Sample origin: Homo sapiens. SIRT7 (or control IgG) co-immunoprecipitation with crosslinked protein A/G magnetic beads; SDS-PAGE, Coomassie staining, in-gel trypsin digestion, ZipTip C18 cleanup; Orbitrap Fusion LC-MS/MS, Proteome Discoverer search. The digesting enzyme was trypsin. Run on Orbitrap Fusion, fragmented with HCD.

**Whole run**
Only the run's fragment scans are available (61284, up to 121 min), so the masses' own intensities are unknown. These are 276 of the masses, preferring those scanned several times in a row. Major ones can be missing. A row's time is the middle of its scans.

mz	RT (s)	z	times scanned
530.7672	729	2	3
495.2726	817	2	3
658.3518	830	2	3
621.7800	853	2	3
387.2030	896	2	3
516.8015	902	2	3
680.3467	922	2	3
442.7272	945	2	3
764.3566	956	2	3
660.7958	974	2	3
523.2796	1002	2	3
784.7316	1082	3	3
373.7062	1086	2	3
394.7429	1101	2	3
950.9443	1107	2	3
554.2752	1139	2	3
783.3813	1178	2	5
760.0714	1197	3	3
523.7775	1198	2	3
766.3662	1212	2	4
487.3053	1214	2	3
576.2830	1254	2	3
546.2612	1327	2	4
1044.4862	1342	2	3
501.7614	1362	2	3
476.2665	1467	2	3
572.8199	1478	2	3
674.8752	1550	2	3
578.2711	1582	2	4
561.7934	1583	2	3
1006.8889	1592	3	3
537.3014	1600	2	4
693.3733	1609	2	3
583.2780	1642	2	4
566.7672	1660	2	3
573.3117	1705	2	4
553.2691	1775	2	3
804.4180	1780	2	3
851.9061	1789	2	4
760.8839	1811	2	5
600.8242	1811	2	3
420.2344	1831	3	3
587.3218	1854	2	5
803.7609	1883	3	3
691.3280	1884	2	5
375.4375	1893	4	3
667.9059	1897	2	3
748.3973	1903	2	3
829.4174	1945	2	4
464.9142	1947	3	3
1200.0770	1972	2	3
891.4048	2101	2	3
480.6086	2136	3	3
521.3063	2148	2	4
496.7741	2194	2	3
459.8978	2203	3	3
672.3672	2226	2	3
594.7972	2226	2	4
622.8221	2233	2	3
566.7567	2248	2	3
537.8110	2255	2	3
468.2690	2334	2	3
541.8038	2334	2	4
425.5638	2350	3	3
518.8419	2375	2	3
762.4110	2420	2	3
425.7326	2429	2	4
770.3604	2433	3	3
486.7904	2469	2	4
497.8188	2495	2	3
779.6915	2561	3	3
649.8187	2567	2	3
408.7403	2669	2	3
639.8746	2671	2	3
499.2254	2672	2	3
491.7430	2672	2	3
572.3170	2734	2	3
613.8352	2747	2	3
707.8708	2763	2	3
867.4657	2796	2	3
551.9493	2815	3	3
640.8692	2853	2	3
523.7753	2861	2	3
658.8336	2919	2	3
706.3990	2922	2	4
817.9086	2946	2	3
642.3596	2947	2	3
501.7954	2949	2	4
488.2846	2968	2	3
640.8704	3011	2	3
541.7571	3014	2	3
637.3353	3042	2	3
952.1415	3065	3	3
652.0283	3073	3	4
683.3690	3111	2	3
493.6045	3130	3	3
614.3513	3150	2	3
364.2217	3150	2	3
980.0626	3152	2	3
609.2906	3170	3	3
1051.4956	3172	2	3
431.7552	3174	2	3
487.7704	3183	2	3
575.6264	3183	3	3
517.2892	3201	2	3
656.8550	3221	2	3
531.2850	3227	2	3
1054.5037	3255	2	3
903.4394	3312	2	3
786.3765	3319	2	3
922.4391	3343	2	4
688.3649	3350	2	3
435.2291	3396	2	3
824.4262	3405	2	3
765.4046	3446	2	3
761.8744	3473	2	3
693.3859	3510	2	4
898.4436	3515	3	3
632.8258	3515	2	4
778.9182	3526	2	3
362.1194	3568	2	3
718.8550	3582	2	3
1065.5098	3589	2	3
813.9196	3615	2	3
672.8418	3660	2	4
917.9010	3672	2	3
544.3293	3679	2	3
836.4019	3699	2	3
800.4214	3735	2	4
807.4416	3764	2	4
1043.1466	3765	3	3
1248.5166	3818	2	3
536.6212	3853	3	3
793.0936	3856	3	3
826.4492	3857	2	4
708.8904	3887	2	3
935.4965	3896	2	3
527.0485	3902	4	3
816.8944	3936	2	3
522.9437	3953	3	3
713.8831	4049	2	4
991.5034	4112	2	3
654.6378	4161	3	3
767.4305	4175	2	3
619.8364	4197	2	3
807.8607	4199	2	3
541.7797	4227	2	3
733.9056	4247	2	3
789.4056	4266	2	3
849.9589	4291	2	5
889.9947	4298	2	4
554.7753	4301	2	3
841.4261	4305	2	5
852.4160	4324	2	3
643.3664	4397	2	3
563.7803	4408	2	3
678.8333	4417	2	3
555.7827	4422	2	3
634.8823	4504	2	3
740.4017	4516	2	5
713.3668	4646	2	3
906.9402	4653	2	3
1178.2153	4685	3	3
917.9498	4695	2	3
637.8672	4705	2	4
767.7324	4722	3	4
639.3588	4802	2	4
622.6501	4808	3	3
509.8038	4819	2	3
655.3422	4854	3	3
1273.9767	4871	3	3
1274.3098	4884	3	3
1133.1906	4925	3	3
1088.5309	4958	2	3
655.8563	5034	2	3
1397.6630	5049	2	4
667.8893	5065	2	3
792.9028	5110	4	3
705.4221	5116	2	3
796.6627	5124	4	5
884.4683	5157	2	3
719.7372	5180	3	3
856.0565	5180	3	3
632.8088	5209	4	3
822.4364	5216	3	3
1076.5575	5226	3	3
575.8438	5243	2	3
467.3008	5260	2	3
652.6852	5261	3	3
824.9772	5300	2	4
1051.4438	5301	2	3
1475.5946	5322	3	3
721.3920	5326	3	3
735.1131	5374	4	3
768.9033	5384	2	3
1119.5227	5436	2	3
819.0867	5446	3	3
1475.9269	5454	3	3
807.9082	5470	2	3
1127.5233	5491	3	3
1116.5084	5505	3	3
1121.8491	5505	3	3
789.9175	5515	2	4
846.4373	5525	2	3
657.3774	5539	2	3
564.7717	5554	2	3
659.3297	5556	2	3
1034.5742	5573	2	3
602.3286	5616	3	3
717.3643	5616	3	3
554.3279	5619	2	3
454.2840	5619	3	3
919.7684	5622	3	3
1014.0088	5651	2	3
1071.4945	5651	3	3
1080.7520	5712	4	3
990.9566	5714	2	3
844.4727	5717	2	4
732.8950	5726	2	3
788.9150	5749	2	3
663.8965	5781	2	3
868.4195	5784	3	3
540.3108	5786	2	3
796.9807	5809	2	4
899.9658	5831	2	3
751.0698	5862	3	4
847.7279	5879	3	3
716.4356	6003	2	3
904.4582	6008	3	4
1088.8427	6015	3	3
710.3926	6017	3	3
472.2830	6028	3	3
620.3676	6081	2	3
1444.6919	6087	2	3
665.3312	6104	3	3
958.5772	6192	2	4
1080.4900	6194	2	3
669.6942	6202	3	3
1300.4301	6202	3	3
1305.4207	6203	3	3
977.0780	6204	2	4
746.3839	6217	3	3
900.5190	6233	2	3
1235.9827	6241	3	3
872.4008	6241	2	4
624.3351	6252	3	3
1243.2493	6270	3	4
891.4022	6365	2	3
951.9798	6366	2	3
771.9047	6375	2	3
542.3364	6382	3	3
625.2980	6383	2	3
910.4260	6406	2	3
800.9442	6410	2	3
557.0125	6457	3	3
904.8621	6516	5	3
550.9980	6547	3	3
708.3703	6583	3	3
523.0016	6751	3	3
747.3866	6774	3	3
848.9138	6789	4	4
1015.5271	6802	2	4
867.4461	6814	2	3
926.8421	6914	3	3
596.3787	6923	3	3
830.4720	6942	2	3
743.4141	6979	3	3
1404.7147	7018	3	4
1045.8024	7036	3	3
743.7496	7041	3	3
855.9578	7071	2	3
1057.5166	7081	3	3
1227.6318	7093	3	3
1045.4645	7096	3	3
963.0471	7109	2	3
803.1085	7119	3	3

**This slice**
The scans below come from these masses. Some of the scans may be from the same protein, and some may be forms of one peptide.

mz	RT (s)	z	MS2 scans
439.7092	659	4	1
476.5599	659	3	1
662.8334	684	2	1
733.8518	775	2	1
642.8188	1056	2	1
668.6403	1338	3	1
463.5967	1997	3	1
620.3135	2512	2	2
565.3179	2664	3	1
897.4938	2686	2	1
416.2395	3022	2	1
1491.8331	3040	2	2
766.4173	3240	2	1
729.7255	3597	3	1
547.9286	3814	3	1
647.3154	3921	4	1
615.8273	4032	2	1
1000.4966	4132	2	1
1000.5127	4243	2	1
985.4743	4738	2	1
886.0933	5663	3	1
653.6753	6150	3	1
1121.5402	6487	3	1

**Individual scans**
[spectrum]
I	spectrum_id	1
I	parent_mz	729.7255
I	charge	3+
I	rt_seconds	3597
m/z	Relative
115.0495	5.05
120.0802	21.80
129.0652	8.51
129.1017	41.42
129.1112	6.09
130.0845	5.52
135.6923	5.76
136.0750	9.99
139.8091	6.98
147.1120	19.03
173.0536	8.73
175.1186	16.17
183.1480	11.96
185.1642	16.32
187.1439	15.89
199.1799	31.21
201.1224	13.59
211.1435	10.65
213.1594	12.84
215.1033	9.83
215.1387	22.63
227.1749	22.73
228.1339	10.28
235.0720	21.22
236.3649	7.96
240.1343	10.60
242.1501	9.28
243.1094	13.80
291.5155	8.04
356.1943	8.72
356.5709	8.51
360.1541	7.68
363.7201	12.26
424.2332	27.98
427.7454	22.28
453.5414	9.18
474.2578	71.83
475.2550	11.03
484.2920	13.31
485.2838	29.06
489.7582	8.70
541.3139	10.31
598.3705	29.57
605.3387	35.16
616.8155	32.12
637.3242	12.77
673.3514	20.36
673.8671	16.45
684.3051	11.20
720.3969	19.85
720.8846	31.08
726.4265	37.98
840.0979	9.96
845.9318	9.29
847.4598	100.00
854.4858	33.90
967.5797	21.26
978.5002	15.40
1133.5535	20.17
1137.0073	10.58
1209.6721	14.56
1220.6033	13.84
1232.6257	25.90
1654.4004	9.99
Proposed sequence: RISQIQQLNQMPLYPTEK 99%
From: RNA helicase aquarius (AQR, O60306)
Fragment matches: y1-18 at 129.1017, a1 at 129.1112, y1-17 at 130.0845, imm(Y) at 136.0750, y1 at 147.1120, int. PL-28 at 183.1480, int. IS at 201.1224, int. PL at 211.1435, int. LN at 228.1339, int. QI at 242.1501, int. NQ at 243.1094, int. QLN at 356.1943, b6(2+) at 363.7201, y7(2+) at 424.2332, b7(2+) at 427.7454, y4 at 474.2578, int. LYPT at 475.2550, b8(2+) at 484.2920, b4 at 485.2838, y8(2+) at 489.7582, b9(2+) at 541.3139, b5 at 598.3705, b10(2+) at 605.3387, y5 at 637.3242, b6 at 726.4265, y7 at 847.4598, b7 at 854.4858, b8 at 967.5797, y8 at 978.5002, b10 at 1209.6721, y10 at 1220.6033

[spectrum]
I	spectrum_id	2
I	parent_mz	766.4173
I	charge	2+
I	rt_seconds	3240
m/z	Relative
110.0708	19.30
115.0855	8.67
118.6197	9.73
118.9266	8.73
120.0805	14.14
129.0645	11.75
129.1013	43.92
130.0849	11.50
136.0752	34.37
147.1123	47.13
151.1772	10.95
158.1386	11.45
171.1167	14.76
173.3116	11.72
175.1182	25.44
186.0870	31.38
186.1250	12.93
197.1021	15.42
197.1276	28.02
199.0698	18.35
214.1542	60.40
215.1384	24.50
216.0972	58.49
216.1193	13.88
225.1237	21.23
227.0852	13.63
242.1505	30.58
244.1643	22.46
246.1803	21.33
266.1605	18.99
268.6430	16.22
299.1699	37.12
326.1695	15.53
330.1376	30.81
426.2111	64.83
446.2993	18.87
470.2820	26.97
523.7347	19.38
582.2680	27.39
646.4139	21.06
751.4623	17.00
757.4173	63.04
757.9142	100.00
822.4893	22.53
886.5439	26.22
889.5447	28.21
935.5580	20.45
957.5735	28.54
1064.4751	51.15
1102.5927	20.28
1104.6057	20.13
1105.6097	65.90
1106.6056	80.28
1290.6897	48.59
Proposed sequence: QLGQSEGSVSLSLVK 99%
From: RNA exonuclease 4 (REXO4, Q9GZR2)
Fragment matches: y1-18 at 129.1013, y1-17 at 130.0849, y1 at 147.1123, a2 at 214.1542, b2-17 at 225.1237, b2 at 242.1505, y2 at 246.1803, b3 at 299.1699, y4 at 446.2993, y6 at 646.4139, precursor-18(2+) at 757.4173, precursor-17(2+) at 757.9142, y9 at 889.5447, y11 at 1105.6097, y11 iso1 at 1106.6056, y13 at 1290.6897

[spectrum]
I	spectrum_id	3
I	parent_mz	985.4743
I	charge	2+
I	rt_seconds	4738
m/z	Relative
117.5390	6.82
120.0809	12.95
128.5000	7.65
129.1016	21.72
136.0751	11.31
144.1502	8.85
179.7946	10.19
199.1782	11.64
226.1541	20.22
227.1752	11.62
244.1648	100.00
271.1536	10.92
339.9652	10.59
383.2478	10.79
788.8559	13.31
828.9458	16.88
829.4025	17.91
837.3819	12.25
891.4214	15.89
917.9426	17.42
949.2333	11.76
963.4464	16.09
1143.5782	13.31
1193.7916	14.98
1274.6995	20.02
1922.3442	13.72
Proposed sequence: no confident match

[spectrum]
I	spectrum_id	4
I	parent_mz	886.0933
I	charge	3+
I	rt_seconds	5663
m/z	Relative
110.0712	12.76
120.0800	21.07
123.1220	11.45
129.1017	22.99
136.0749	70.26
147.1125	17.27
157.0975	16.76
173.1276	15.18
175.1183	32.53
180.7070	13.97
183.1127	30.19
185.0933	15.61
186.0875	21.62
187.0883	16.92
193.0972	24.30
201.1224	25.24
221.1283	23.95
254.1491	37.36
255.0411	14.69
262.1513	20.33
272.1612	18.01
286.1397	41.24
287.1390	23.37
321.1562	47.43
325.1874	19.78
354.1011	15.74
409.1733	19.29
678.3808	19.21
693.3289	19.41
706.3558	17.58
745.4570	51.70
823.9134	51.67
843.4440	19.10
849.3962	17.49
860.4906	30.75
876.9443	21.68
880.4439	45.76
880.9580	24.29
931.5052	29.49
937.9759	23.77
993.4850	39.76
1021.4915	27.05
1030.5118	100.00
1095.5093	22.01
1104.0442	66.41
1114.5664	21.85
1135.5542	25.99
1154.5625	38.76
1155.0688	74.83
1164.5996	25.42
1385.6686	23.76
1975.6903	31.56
Proposed sequence: GAGYTFGQDISETFNHAN[+0.9840]GLTLVSR 99%
From: Serine/threonine-protein phosphatase 2A catalytic subunit alpha isoform (PPP2CA, P67775) (or a close relative)
Fragment matches: imm(H) at 110.0712, imm(F) at 120.0800, imm(Y) at 136.0749, int. IS-28 at 173.1276, y1 at 175.1183, int. IS-18 at 183.1127, b3 at 186.0875, int. IS at 201.1224, int. GLT-18 at 254.1491, y2 at 262.1513, int. GLT at 272.1612, int. N[+0.9840]GL at 286.1397, y7 at 745.4570, y15(2+) at 823.9134, y8-17 at 843.4440, y8 at 860.4906, y16(2+) at 880.4439, y9 at 931.5052, y17(2+) at 937.9759, y18-17(2+) at 993.4850, y19-18(2+) at 1021.4915, y19(2+) at 1030.5118, y20-17(2+) at 1095.5093, y20(2+) at 1104.0442, y21(2+) at 1154.5625, y21(2+) iso1 at 1155.0688, y11-18 at 1164.5996

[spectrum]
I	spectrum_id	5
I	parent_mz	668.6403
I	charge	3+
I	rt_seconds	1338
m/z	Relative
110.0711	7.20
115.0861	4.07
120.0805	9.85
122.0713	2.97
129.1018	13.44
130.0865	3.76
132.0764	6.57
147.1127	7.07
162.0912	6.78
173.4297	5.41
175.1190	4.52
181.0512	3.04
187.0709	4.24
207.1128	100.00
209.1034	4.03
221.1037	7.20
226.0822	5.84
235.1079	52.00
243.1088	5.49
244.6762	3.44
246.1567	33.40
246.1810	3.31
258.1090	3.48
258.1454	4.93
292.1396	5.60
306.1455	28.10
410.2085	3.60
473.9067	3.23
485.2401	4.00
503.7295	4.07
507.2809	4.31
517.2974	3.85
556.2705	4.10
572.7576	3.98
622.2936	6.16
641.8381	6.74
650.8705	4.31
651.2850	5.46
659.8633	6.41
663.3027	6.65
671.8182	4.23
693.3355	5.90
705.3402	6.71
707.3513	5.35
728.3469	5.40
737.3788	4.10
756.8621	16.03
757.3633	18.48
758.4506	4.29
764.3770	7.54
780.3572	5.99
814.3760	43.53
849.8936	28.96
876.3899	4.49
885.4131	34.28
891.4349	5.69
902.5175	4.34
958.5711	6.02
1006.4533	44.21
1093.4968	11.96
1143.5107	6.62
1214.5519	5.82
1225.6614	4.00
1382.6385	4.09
Proposed sequence: SFAAN[+0.9840]GIQAHPESSTGSDAR 98%
From: Deoxynucleotidyltransferase terminal-interacting protein 2 (DNTTIP2, Q5QJE6)
Fragment matches: imm(H) at 110.0711, imm(F) at 120.0805, y1 at 175.1190, int. AN[+0.9840] at 187.0709, a2 at 207.1128, int. AH at 209.1034, b2 at 235.1079, y2 at 246.1567, int. AAN[+0.9840] at 258.1090, b3 at 306.1455, y10(2+) at 503.7295, y13-17(2+) at 663.3027, y13(2+) at 671.8182, y14(2+) at 728.3469, y15(2+) at 756.8621, y15(2+) iso1 at 757.3633, y8 at 780.3572, y16(2+) at 814.3760, y17(2+) at 849.8936, y18(2+) at 885.4131, y10 at 1006.4533, y11 at 1143.5107, y12 at 1214.5519

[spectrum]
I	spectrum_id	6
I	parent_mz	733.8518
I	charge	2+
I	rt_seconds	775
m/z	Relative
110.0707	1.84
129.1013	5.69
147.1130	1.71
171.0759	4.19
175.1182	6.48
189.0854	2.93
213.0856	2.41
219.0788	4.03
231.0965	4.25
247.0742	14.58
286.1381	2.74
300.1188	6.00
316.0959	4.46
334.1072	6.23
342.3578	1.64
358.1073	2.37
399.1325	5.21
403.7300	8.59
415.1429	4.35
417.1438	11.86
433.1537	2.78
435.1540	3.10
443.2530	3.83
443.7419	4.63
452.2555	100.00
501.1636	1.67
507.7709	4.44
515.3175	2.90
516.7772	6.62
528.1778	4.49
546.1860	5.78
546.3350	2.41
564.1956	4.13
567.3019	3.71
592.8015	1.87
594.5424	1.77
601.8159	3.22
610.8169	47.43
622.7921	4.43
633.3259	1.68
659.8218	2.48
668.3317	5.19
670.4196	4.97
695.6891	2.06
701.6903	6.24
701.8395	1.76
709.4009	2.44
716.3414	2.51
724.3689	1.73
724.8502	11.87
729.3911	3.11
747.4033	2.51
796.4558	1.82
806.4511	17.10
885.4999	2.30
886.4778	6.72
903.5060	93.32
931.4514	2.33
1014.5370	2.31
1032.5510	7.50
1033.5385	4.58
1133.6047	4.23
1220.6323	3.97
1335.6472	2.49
Proposed sequence: M[+15.9949]ASEELAC[+71.0371]KLER 90%
From: EF-hand domain-containing protein D1 (EFHD1, Q9BUP0)
Fragment matches: y1 at 175.1182, b2 at 219.0788, b4-18 at 417.1438, b4 at 435.1540, y7-18(2+) at 443.2530, y7-17(2+) at 443.7419, y7(2+) at 452.2555, y8-18(2+) at 507.7709, y8(2+) at 516.7772, b5-18 at 546.1860, b5 at 564.1956, precursor-18(2+) at 724.8502, y7-18 at 885.4999, y7-17 at 886.4778, y7 at 903.5060, y8-18 at 1014.5370, y8 at 1032.5510

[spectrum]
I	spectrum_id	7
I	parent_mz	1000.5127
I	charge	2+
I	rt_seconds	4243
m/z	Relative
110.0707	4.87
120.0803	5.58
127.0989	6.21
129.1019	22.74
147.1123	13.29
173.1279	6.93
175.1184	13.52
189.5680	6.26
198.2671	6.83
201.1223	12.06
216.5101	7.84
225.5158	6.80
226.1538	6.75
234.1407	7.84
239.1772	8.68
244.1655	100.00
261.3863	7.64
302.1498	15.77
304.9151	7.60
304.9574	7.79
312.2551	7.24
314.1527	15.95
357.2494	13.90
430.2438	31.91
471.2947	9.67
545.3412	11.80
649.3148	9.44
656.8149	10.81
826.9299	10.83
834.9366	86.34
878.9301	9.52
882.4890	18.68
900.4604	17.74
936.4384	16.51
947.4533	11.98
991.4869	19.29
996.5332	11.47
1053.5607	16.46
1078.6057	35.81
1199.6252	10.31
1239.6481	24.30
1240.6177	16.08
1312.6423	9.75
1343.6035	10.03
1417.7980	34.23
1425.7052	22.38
Proposed sequence: ISMPGFKGEGPDVDVNLPK 90%
From: Neuroblast differentiation-associated protein AHNAK (AHNAK, Q09666)
Fragment matches: imm(F) at 120.0803, y1-18 at 129.1019, y1 at 147.1123, a2 at 173.1279, b2 at 201.1223, y2-18 at 226.1538, y2 at 244.1655, int. PGF at 302.1498, b3-18 at 314.1527, y3 at 357.2494, int. PGFK at 430.2438, y4 at 471.2947, b13-18(2+) at 649.3148, y16(2+) at 834.9366, b17(2+) at 878.9301, y17(2+) at 900.4604, b9 at 947.4533, precursor-18(2+) at 991.4869, y9 at 996.5332, y10 at 1053.5607

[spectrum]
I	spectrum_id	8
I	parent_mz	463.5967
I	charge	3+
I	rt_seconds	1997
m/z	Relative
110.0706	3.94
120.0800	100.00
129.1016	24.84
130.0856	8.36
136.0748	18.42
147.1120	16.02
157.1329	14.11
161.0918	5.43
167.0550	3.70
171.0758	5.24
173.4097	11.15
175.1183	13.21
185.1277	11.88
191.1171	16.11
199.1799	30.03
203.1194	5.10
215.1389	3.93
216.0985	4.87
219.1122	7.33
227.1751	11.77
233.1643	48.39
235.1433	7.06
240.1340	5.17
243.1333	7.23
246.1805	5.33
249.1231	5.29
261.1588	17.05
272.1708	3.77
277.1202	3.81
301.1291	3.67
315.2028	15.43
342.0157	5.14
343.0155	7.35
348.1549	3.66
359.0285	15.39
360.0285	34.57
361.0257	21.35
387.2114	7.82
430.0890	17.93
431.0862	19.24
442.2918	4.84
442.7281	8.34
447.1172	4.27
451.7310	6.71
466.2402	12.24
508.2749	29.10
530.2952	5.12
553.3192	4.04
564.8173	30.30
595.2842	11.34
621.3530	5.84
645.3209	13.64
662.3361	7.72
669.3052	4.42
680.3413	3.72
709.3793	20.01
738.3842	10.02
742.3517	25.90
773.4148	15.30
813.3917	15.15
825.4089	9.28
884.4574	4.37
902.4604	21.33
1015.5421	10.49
Proposed sequence: FLILEKDNTPAK 99%
From: Collagen alpha-1(XVII) chain (COL17A1, Q9UMD9)
Fragment matches: imm(F) at 120.0800, y1-18 at 129.1016, y1-17 at 130.0856, y1 at 147.1120, int. LI-28 at 199.1799, int. LE-28 at 215.1389, int. NT at 216.0985, int. LI at 227.1751, a2 at 233.1643, int. LE at 243.1333, b2 at 261.1588, y3 at 315.2028, y7(2+) at 387.2114, y8-18(2+) at 442.7281, y8(2+) at 451.7310, y9(2+) at 508.2749, y5 at 530.2952, y10(2+) at 564.8173, y11(2+) at 621.3530, y6 at 645.3209, y7 at 773.4148, y8 at 902.4604, y9 at 1015.5421

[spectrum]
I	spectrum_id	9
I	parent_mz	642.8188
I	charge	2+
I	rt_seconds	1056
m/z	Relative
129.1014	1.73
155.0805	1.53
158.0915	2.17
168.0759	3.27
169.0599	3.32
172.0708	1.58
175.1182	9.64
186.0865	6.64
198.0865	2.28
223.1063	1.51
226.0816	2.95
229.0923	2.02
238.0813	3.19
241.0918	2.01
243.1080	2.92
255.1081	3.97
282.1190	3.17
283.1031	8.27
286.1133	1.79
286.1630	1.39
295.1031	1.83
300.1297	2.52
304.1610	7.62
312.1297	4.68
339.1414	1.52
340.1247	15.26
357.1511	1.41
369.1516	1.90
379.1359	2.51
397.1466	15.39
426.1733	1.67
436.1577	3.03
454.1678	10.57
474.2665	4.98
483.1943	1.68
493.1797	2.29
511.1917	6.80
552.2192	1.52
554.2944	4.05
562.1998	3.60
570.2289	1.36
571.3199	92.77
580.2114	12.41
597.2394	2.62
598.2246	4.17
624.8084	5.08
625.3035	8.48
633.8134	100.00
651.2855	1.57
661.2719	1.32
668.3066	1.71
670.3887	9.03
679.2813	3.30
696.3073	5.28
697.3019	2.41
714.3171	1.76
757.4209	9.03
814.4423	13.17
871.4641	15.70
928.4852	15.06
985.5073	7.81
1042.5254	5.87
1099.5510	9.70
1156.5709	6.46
Proposed sequence: QGGGGGGGSVPGIER 99%
From: Heterogeneous nuclear ribonucleoprotein M (HNRNPM, P52272)
Fragment matches: int. PG at 155.0805, a2 at 158.0915, b2-18 at 168.0759, b2-17 at 169.0599, int. GGG at 172.0708, y1 at 175.1182, b2 at 186.0865, b3-17 at 226.0816, int. GGGG at 229.0923, b3 at 243.1080, b4-18 at 282.1190, b4-17 at 283.1031, b4 at 300.1297, y2 at 304.1610, b5-18 at 339.1414, b5-17 at 340.1247, b5 at 357.1511, b6-17 at 397.1466, b7-17 at 454.1678, y4 at 474.2665, b8-17 at 511.1917, y5-17 at 554.2944, y5 at 571.3199, b9-18 at 597.2394, b9-17 at 598.2246, precursor-18(2+) at 633.8134, y6 at 670.3887, b10-18 at 696.3073, b10 at 714.3171, y7 at 757.4209, y8 at 814.4423, y9 at 871.4641, y10 at 928.4852, y11 at 985.5073, y12 at 1042.5254, y13 at 1099.5510, y14 at 1156.5709

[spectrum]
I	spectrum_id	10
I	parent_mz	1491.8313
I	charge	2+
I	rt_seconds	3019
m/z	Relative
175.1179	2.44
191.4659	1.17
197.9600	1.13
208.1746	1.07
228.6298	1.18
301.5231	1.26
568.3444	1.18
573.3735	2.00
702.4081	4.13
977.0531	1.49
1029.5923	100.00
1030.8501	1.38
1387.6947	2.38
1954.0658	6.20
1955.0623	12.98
Proposed sequence: LHTASDLLGNHSLGLPLITALVGSRDRR 55%
From: Na(+)/H(+) exchange regulatory cofactor NHE-RF4 (NHERF4, Q86UT5), if the peptide is right
Fragment matches: y1 at 175.1179, y9 at 1029.5923, b19 at 1954.0658, b19 iso1 at 1955.0623

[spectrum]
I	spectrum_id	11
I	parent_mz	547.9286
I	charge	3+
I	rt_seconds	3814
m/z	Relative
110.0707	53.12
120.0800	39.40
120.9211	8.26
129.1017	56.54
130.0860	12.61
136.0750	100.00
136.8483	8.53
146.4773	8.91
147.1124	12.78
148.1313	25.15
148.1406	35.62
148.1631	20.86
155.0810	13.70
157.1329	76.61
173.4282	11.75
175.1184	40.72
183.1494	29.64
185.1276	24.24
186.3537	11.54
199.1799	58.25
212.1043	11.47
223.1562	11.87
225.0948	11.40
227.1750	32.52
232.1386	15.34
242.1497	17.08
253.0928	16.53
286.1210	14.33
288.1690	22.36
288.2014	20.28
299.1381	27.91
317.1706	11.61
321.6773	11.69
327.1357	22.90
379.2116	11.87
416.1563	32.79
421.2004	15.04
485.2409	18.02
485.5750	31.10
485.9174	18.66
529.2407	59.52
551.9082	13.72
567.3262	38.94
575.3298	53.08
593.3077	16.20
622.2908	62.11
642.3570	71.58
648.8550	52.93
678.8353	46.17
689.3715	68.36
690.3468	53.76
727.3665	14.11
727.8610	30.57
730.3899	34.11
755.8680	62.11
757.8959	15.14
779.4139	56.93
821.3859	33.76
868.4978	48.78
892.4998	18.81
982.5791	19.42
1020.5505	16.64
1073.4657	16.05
Proposed sequence: MGPLGLDHMAS[+27.9949]SIER 45%; alternatively MGPLGLDHMASS[+27.9949]IER 45%
The doubt is over which residue is modified.
From: Heterogeneous nuclear ribonucleoprotein M (HNRNPM, P52272)
Fragment matches (best match): imm(H) at 110.0707, y1 at 175.1184, b3 at 286.1210, y13(3+) at 485.2409, y13(3+) iso1 at 485.5750, y11(2+) at 622.2908, y12(2+) at 678.8353, y6 at 690.3468, y13(2+) at 727.3665, y14(2+) at 755.8680, b8 at 821.3859, y9 at 1073.4657

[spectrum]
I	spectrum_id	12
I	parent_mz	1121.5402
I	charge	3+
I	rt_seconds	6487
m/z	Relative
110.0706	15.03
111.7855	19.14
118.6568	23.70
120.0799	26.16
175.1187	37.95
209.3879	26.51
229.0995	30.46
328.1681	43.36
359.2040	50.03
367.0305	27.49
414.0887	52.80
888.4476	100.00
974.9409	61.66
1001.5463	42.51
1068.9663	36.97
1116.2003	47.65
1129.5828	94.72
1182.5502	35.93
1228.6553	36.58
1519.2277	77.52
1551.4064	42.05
Proposed sequence: MPVGDFFEERDTPEGLQWVQLSAEEIPSR 90%
From: Bromodomain adjacent to zinc finger domain protein 2A (BAZ2A, Q9UIF9)
Fragment matches: imm(F) at 120.0799, y1 at 175.1187, b2 at 229.0995, b3 at 328.1681, y3 at 359.2040, y8 at 888.4476, b17(2+) at 974.9409, y10 at 1129.5828, y11 at 1228.6553

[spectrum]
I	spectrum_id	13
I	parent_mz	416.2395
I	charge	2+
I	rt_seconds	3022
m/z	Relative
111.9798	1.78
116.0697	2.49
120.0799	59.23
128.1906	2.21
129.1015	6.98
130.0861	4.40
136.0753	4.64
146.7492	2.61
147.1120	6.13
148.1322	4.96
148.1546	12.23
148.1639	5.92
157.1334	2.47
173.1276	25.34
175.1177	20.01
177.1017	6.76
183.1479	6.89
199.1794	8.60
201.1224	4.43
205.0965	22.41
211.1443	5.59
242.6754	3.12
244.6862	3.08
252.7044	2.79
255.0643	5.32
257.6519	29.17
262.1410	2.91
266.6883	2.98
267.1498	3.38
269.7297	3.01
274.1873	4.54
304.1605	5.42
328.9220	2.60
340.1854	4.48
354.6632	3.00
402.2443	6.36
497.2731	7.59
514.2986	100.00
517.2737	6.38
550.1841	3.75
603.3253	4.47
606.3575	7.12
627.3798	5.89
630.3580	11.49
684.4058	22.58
Proposed sequence: FGIPIER 85%; alternatively FGLPLER 15%
Leucine and isoleucine cannot be told apart here.
From: Alanine--tRNA ligase, cytoplasmic (AARS1, P49588) (or a close relative)
Fragment matches (best match): imm(F) at 120.0799, y1 at 175.1177, a2 at 177.1017, int. IP-28 at 183.1479, b2 at 205.0965, int. IP at 211.1443, y4(2+) at 257.6519, y2 at 304.1605, int. PIE at 340.1854, y4-17 at 497.2731, y4 at 514.2986, y5 at 627.3798, y6 at 684.4058

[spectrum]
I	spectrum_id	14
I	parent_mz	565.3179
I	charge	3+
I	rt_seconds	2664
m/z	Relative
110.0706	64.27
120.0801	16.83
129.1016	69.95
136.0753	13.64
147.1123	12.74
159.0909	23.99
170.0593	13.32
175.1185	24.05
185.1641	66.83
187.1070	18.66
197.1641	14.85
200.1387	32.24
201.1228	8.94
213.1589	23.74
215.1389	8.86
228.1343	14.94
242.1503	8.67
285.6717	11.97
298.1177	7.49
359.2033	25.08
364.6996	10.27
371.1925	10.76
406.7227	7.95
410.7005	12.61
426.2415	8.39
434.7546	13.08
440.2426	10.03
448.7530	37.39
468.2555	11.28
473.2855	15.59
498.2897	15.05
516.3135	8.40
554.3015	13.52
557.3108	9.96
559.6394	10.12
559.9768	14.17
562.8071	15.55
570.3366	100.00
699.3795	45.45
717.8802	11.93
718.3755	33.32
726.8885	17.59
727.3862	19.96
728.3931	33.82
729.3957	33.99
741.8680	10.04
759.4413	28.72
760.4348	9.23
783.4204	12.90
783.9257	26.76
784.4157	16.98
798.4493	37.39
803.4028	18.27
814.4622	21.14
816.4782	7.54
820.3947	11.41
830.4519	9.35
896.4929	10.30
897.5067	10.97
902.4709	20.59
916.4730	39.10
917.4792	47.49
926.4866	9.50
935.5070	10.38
Proposed sequence: KIQELFHVEPGLQR 99%
From: E3 ubiquitin-protein ligase UHRF1 (UHRF1, Q96T88)
Fragment matches: imm(H) at 110.0706, imm(F) at 120.0801, y1 at 175.1185, int. IQ at 242.1503, y5(2+) at 285.6717, int. IQE at 371.1925, b7-17(2+) at 440.2426, b7(2+) at 448.7530, y8(2+) at 468.2555, y4 at 473.2855, b8(2+) at 498.2897, b9-17(2+) at 554.3015, precursor-17(3+) at 559.6394, precursor-17(3+) iso1 at 559.9768, b9(2+) at 562.8071, y5 at 570.3366, y6 at 699.3795, y12-18(2+) at 717.8802, y12-17(2+) at 718.3755, y12(2+) at 726.8885, y12(2+) iso1 at 727.3862, b6 at 759.4413, y13(2+) at 783.4204, y7 at 798.4493, b7 at 896.4929, y8-18 at 917.4792, y8 at 935.5070

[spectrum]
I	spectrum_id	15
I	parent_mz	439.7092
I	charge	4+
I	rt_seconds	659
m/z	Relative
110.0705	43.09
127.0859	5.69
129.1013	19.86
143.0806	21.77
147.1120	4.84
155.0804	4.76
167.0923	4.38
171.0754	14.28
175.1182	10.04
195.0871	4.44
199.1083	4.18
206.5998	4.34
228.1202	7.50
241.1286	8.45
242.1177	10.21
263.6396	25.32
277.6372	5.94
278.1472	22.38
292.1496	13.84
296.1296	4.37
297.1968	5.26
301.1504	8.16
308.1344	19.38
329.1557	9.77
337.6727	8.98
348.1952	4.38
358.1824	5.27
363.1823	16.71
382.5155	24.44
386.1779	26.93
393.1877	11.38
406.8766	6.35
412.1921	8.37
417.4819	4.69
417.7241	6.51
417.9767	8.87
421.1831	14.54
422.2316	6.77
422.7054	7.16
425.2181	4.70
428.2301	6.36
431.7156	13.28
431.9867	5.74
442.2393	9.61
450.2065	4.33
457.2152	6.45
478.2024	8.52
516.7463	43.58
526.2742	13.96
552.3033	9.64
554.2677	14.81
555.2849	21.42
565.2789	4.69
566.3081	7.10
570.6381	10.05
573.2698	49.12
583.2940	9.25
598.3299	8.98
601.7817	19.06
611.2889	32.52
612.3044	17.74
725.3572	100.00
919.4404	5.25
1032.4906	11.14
Proposed sequence: GDRGPAGP[+15.9949]P[+15.9949]GHP[+15.9949]GP[+15.9949]P[+15.9949]GPR 70%
From: Collagen alpha-1(XVII) chain (COL17A1, Q9UMD9), if the peptide is right
Fragment matches: imm(H) at 110.0705, int. GP-28 at 127.0859, int. GP[+15.9949]-28 at 143.0806, int. GP at 155.0804, int. GH-28 at 167.0923, int. GP[+15.9949] at 171.0754, y1 at 175.1182, int. GH at 195.0871, b5(2+) at 242.1177, b6(2+) at 277.6372, y5(2+) at 278.1472, int. P[+15.9949]GH at 308.1344, b3 at 329.1557, a4 at 358.1824, y7(2+) at 363.1823, y11(3+) at 382.5155, b4 at 386.1779, int. P[+15.9949]P[+15.9949]GH at 421.1831, y4-17 at 425.2181, y8(2+) at 431.7156, y4 at 442.2393, int. P[+15.9949]GHP[+15.9949]G at 478.2024, y10(2+) at 516.7463, a6 at 526.2742, b6 at 554.2677, y5 at 555.2849, y11(2+) at 573.2698, a7 at 583.2940, y12(2+) at 601.7817, b7 at 611.2889, y6 at 612.3044, y7 at 725.3572, y9 at 919.4404, y10 at 1032.4906

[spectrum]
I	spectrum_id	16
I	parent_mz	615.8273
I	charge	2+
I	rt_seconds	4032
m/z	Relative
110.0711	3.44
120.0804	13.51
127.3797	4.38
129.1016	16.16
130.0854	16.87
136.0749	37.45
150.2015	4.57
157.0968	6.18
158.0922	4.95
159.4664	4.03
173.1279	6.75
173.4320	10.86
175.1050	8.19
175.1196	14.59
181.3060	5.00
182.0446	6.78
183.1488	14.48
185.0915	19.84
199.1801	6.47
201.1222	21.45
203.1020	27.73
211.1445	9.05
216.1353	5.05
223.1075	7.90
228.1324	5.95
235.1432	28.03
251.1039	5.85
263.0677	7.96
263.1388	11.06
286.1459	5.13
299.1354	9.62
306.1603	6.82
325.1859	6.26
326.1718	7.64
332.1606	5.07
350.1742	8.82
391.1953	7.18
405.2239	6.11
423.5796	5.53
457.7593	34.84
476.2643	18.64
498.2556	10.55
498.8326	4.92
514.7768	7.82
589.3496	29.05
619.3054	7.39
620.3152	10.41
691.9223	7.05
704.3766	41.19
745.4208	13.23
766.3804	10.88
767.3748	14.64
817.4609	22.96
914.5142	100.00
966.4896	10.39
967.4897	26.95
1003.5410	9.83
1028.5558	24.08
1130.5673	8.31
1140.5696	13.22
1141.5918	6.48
Proposed sequence: TTNPLDLAVMR 99%
From: Bromodomain adjacent to zinc finger domain protein 2A (BAZ2A, Q9UIF9)
Fragment matches: y1-17 at 158.0922, a2 at 175.1050, y1 at 175.1196, int. PL-28 at 183.1488, b2-18 at 185.0915, b2 at 203.1020, int. PL at 211.1445, b3-18 at 299.1354, y2 at 306.1603, int. NPL at 325.1859, int. PLD at 326.1718, y3 at 405.2239, y8(2+) at 457.7593, y4 at 476.2643, y9(2+) at 514.7768, y5 at 589.3496, y6 at 704.3766, y7 at 817.4609, y8 at 914.5142, y9 at 1028.5558

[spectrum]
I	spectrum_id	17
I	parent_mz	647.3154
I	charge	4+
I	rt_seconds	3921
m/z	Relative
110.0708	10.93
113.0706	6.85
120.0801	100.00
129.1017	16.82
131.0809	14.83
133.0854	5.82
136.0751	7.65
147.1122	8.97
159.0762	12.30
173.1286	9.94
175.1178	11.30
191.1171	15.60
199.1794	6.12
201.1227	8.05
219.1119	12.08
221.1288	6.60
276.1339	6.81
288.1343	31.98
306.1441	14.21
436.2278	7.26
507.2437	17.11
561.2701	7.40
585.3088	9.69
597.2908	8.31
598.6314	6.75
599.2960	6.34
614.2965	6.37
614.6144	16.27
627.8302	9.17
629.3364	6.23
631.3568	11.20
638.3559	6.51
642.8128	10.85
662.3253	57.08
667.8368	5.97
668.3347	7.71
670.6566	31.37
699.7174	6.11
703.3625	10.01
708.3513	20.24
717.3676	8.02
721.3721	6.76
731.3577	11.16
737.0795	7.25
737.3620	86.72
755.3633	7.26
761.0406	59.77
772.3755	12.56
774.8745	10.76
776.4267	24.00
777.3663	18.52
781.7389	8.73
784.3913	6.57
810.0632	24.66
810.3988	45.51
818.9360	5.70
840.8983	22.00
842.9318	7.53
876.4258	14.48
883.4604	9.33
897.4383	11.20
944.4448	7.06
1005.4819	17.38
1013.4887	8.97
Proposed sequence: TFSQLSELHC[+71.0371]DKLHVDPENFR 90%
From: Hemoglobin subunit delta (HBD, P02042) (or a close relative)
Fragment matches: imm(H) at 110.0708, imm(F) at 120.0801, y1 at 175.1178, a2 at 221.1288, y3 at 436.2278, y8(2+) at 507.2437, y14(3+) at 598.6314, y10(2+) at 627.8302, precursor-18(4+) at 642.8128, y5 at 662.3253, y16(3+) at 670.6566, y17(3+) at 708.3513, y12(2+) at 772.3755, y6 at 777.3663, y13(2+) at 840.8983, y7 at 876.4258, y14(2+) at 897.4383, y16(2+) at 1005.4819, y8 at 1013.4887

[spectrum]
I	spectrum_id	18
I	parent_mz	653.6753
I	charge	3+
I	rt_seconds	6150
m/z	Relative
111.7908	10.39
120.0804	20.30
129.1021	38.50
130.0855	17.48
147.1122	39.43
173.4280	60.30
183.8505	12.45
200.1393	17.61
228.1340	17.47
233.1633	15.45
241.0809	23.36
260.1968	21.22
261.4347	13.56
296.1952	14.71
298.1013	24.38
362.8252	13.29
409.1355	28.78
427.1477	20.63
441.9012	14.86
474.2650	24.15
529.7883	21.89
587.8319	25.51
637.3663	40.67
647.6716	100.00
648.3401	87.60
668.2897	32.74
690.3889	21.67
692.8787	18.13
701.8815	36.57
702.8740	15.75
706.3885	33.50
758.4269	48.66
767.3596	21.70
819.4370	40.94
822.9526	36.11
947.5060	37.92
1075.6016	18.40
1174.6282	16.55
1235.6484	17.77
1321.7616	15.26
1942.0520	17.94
Proposed sequence: QGEELEVVQKEVAEMLK 99%
From: RNA exonuclease 4 (REXO4, Q9GZR2)
Fragment matches: y1-18 at 129.1021, y1-17 at 130.0855, y1 at 147.1122, int. VQ-28 at 200.1393, int. VQ at 228.1340, y2 at 260.1968, b3-17 at 298.1013, b4-17 at 427.1477, y8(2+) at 474.2650, y9-17(2+) at 529.7883, y10(2+) at 587.8319, y11(2+) at 637.3663, precursor-18(3+) at 647.6716, b6-18 at 668.2897, y6 at 690.3889, y12-18(2+) at 692.8787, y12(2+) at 701.8815, y13(2+) at 758.4269, b7-18 at 767.3596, y7 at 819.4370, y14(2+) at 822.9526, y8 at 947.5060, y9 at 1075.6016, y10 at 1174.6282

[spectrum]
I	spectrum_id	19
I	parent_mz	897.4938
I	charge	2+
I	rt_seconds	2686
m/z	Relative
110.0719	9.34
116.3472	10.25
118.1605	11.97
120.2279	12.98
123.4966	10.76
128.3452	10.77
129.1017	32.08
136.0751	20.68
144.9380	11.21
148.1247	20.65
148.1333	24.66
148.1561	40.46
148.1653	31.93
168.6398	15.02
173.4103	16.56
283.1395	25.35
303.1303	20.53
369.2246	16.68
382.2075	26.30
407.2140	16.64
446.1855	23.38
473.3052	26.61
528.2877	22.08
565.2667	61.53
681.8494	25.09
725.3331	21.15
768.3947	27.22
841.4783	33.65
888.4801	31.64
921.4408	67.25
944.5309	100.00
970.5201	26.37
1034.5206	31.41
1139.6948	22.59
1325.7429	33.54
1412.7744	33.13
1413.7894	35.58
Proposed sequence: GPQVSGELKGPGVDVNLK 90%
From: Neuroblast differentiation-associated protein AHNAK (AHNAK, Q09666)
Fragment matches: y1-18 at 129.1017, b3 at 283.1395, b4 at 382.2075, y4 at 473.3052, b8 at 768.3947, y8 at 841.4783, precursor-18(2+) at 888.4801, y11 at 1139.6948, y13 at 1325.7429, y14 at 1412.7744, y14 iso1 at 1413.7894

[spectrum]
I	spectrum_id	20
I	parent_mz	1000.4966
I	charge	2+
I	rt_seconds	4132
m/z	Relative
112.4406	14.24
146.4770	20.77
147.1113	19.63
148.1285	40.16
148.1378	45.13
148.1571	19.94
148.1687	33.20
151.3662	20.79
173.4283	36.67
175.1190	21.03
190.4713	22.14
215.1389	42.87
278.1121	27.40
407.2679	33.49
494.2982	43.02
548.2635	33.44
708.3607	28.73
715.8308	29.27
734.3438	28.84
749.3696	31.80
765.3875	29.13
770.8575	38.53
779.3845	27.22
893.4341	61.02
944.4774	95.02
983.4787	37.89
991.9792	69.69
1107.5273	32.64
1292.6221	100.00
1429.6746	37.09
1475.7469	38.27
Proposed sequence: TLLDQHGQYPIWMNQR 99%
From: Protein LLP homolog (LLPH, Q9BRT6)
Fragment matches: y1 at 175.1190, b2 at 215.1389, y4 at 548.2635, b6 at 708.3607, y5 at 734.3438, b7 at 765.3875, y12-17(2+) at 770.8575, y12(2+) at 779.3845, b8 at 893.4341, y7 at 944.4774, precursor-17(2+) at 991.9792, y8 at 1107.5273, y10 at 1292.6221, y11 at 1429.6746

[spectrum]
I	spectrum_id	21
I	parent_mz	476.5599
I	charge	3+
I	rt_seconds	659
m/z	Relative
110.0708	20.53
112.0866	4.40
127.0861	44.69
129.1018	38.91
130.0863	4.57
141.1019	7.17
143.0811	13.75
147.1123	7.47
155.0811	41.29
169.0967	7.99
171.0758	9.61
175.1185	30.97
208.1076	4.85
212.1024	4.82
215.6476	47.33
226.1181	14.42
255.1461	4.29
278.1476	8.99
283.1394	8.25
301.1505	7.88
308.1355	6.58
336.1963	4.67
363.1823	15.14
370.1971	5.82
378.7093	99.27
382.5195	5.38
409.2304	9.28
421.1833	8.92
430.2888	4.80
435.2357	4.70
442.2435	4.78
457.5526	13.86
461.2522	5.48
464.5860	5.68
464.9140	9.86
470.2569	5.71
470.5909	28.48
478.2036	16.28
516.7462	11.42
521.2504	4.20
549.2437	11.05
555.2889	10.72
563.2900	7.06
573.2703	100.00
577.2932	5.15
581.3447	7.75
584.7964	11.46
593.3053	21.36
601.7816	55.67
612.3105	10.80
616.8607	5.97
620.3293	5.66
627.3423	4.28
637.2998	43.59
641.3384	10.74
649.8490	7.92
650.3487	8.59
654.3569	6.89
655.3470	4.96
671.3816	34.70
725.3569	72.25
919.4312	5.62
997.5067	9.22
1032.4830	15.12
Proposed sequence: GPAGP[+15.9949]P[+15.9949]GHP[+15.9949]GP[+15.9949]P[+15.9949]GPR 70%
From: Collagen alpha-1(XVII) chain (COL17A1, Q9UMD9), if the peptide is right
Fragment matches: imm(H) at 110.0708, imm(R-17) at 112.0866, a2 at 127.0861, int. PA-28 at 141.1019, int. GP[+15.9949]-28 at 143.0811, b2 at 155.0811, int. PA at 169.0967, int. GP[+15.9949] at 171.0758, y1 at 175.1185, b3-18 at 208.1076, b3 at 226.1181, y2-17 at 255.1461, y5(2+) at 278.1476, b4 at 283.1394, int. P[+15.9949]GH at 308.1355, y7(2+) at 363.1823, int. P[+15.9949]P[+15.9949]GH at 421.1833, y4 at 442.2435, y14(3+) at 457.5526, int. P[+15.9949]GHP[+15.9949]G at 478.2036, y10(2+) at 516.7462, y5 at 555.2889, y11(2+) at 573.2703, y12(2+) at 601.7816, y6 at 612.3105, y13(2+) at 637.2998, y7 at 725.3569, y9 at 919.4312, y10 at 1032.4830

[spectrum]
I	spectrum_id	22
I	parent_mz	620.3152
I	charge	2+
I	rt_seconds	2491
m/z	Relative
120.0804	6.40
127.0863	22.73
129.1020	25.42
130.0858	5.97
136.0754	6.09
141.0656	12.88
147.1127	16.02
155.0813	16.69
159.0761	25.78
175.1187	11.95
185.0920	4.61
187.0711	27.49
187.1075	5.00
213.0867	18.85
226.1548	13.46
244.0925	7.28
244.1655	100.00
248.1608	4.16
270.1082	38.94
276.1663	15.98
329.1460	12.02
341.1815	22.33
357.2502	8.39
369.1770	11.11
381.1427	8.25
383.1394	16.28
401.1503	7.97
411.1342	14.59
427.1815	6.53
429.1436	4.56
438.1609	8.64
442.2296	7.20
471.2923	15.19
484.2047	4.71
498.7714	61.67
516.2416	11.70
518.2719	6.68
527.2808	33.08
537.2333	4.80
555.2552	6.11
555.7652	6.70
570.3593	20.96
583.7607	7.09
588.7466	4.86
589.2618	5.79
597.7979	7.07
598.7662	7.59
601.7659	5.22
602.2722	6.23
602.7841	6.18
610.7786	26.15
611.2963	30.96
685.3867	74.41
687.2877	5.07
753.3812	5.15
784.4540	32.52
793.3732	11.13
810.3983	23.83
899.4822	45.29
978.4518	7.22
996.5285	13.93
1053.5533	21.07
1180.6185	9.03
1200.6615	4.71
Relative to scan 7, the neutral mass is about 760.39 Da lighter. The peaks in common include scan 7's y1, y2, y3, y4, y9 and y10.
Proposed sequence: GEGPDVDVNLPK 99%
From: Neuroblast differentiation-associated protein AHNAK (AHNAK, Q09666)
Fragment matches: int. GP-28 at 127.0863, y1-18 at 129.1020, y1-17 at 130.0858, y1 at 147.1127, int. GP at 155.0813, a2 at 159.0761, int. PD-28 at 185.0920, b2 at 187.0711, int. PD at 213.0867, y2-18 at 226.1548, b3 at 244.0925, y2 at 244.1655, int. GPD at 270.1082, int. DVN at 329.1460, y3 at 357.2502, int. GPDV at 369.1770, int. PDVD at 427.1815, b5-18 at 438.1609, int. DVNL at 442.2296, y4 at 471.2923, y9(2+) at 498.7714, y10-18(2+) at 518.2719, y10(2+) at 527.2808, b6-18 at 537.2333, y5 at 570.3593, y6 at 685.3867, y7 at 784.4540, y8 at 899.4822, b10-18 at 978.4518, y9 at 996.5285, y10 at 1053.5533

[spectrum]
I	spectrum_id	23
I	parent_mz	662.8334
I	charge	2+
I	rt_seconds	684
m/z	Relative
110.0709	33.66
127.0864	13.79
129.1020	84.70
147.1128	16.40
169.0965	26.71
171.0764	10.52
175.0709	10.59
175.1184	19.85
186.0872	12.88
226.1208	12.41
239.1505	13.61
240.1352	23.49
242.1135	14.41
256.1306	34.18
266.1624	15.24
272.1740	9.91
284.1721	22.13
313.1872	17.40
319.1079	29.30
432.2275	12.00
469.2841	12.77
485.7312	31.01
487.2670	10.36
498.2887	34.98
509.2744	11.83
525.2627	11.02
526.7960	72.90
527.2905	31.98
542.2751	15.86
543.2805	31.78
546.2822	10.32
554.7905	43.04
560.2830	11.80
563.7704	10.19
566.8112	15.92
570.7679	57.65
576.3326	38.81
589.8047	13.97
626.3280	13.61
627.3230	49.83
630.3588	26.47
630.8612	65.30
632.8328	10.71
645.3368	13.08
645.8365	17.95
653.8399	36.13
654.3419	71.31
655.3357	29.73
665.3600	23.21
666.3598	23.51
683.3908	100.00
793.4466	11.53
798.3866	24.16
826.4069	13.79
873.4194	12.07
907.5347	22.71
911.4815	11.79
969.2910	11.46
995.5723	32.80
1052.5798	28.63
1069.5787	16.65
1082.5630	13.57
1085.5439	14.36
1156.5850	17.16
Proposed sequence: APASSLHTQEAGR 99%
From: Supervillin (SVIL, O95425)
Fragment matches: imm(H) at 110.0709, b2 at 169.0965, y1 at 175.1184, b3 at 240.1352, int. PAS at 256.1306, y4 at 432.2275, b6-18 at 509.2744, b6 at 527.2905, y5-18 at 542.2751, y10(2+) at 543.2805, y5 at 560.2830, y12(2+) at 627.3230, precursor-18(2+) at 653.8399, y7 at 798.3866, y8 at 911.4815, y10 at 1085.5439, y11 at 1156.5850

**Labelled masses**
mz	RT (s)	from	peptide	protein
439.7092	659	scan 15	GDRGPAGP[+15.9949]P[+15.9949]GHP[+15.9949]GP[+15.9949]P[+15.9949]GPR (uncertain)	COL17A1, if the peptide is right
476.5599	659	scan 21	GPAGP[+15.9949]P[+15.9949]GHP[+15.9949]GP[+15.9949]P[+15.9949]GPR (uncertain)	COL17A1, if the peptide is right
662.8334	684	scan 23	APASSLHTQEAGR	SVIL
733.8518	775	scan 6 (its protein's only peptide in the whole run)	M[+15.9949]ASEELAC[+71.0371]KLER	EFHD1 (rests on one peptide)
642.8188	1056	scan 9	QGGGGGGGSVPGIER	HNRNPM
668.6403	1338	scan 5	SFAAN[+0.9840]GIQAHPESSTGSDAR	DNTTIP2
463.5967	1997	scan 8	FLILEKDNTPAK	COL17A1
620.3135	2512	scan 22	GEGPDVDVNLPK	AHNAK
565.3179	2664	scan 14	KIQELFHVEPGLQR	UHRF1
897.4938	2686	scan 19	GPQVSGELKGPGVDVNLK	AHNAK
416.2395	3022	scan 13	FGIPIER	AARS1 (or a close relative)
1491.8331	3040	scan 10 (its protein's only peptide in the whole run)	LHTASDLLGNHSLGLPLITALVGSRDRR (uncertain)	NHERF4, if the peptide is right (rests on one peptide)
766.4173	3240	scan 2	QLGQSEGSVSLSLVK	REXO4
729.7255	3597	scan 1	RISQIQQLNQMPLYPTEK	AQR
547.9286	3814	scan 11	MGPLGLDHMAS[+27.9949]SIER (site uncertain)	HNRNPM
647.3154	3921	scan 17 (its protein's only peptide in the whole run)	TFSQLSELHC[+71.0371]DKLHVDPENFR	HBD (or a close relative) (rests on one peptide)
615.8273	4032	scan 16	TTNPLDLAVMR	BAZ2A
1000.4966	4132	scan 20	TLLDQHGQYPIWMNQR	LLPH
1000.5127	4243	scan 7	ISMPGFKGEGPDVDVNLPK	AHNAK
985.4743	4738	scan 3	unassigned	-
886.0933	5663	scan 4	GAGYTFGQDISETFNHAN[+0.9840]GLTLVSR	PPP2CA (or a close relative)
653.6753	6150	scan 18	QGEELEVVQKEVAEMLK	REXO4
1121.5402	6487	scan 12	MPVGDFFEERDTPEGLQWVQLSAEEIPSR	BAZ2A

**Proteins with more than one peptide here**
- Scans 2 and 18: 2 peptides of RNA exonuclease 4 (REXO4, Q9GZR2). These scans cover residues 219-233 and 303-319 of its 422 residues.
- Scans 7, 19 and 22: 3 peptides of Neuroblast differentiation-associated protein AHNAK (AHNAK, Q09666). These scans cover residues 2774-2792 and 5426-5443 of its 5890 residues.
- Scans 9 and 11: 2 peptides of Heterogeneous nuclear ribonucleoprotein M (HNRNPM, P52272). These scans cover residues 389-403 and 457-471 of its 730 residues.
- Scans 12 and 16: 2 peptides of Bromodomain adjacent to zinc finger domain protein 2A (BAZ2A, Q9UIF9). These scans cover residues 616-644 and 1579-1589 of its 1905 residues.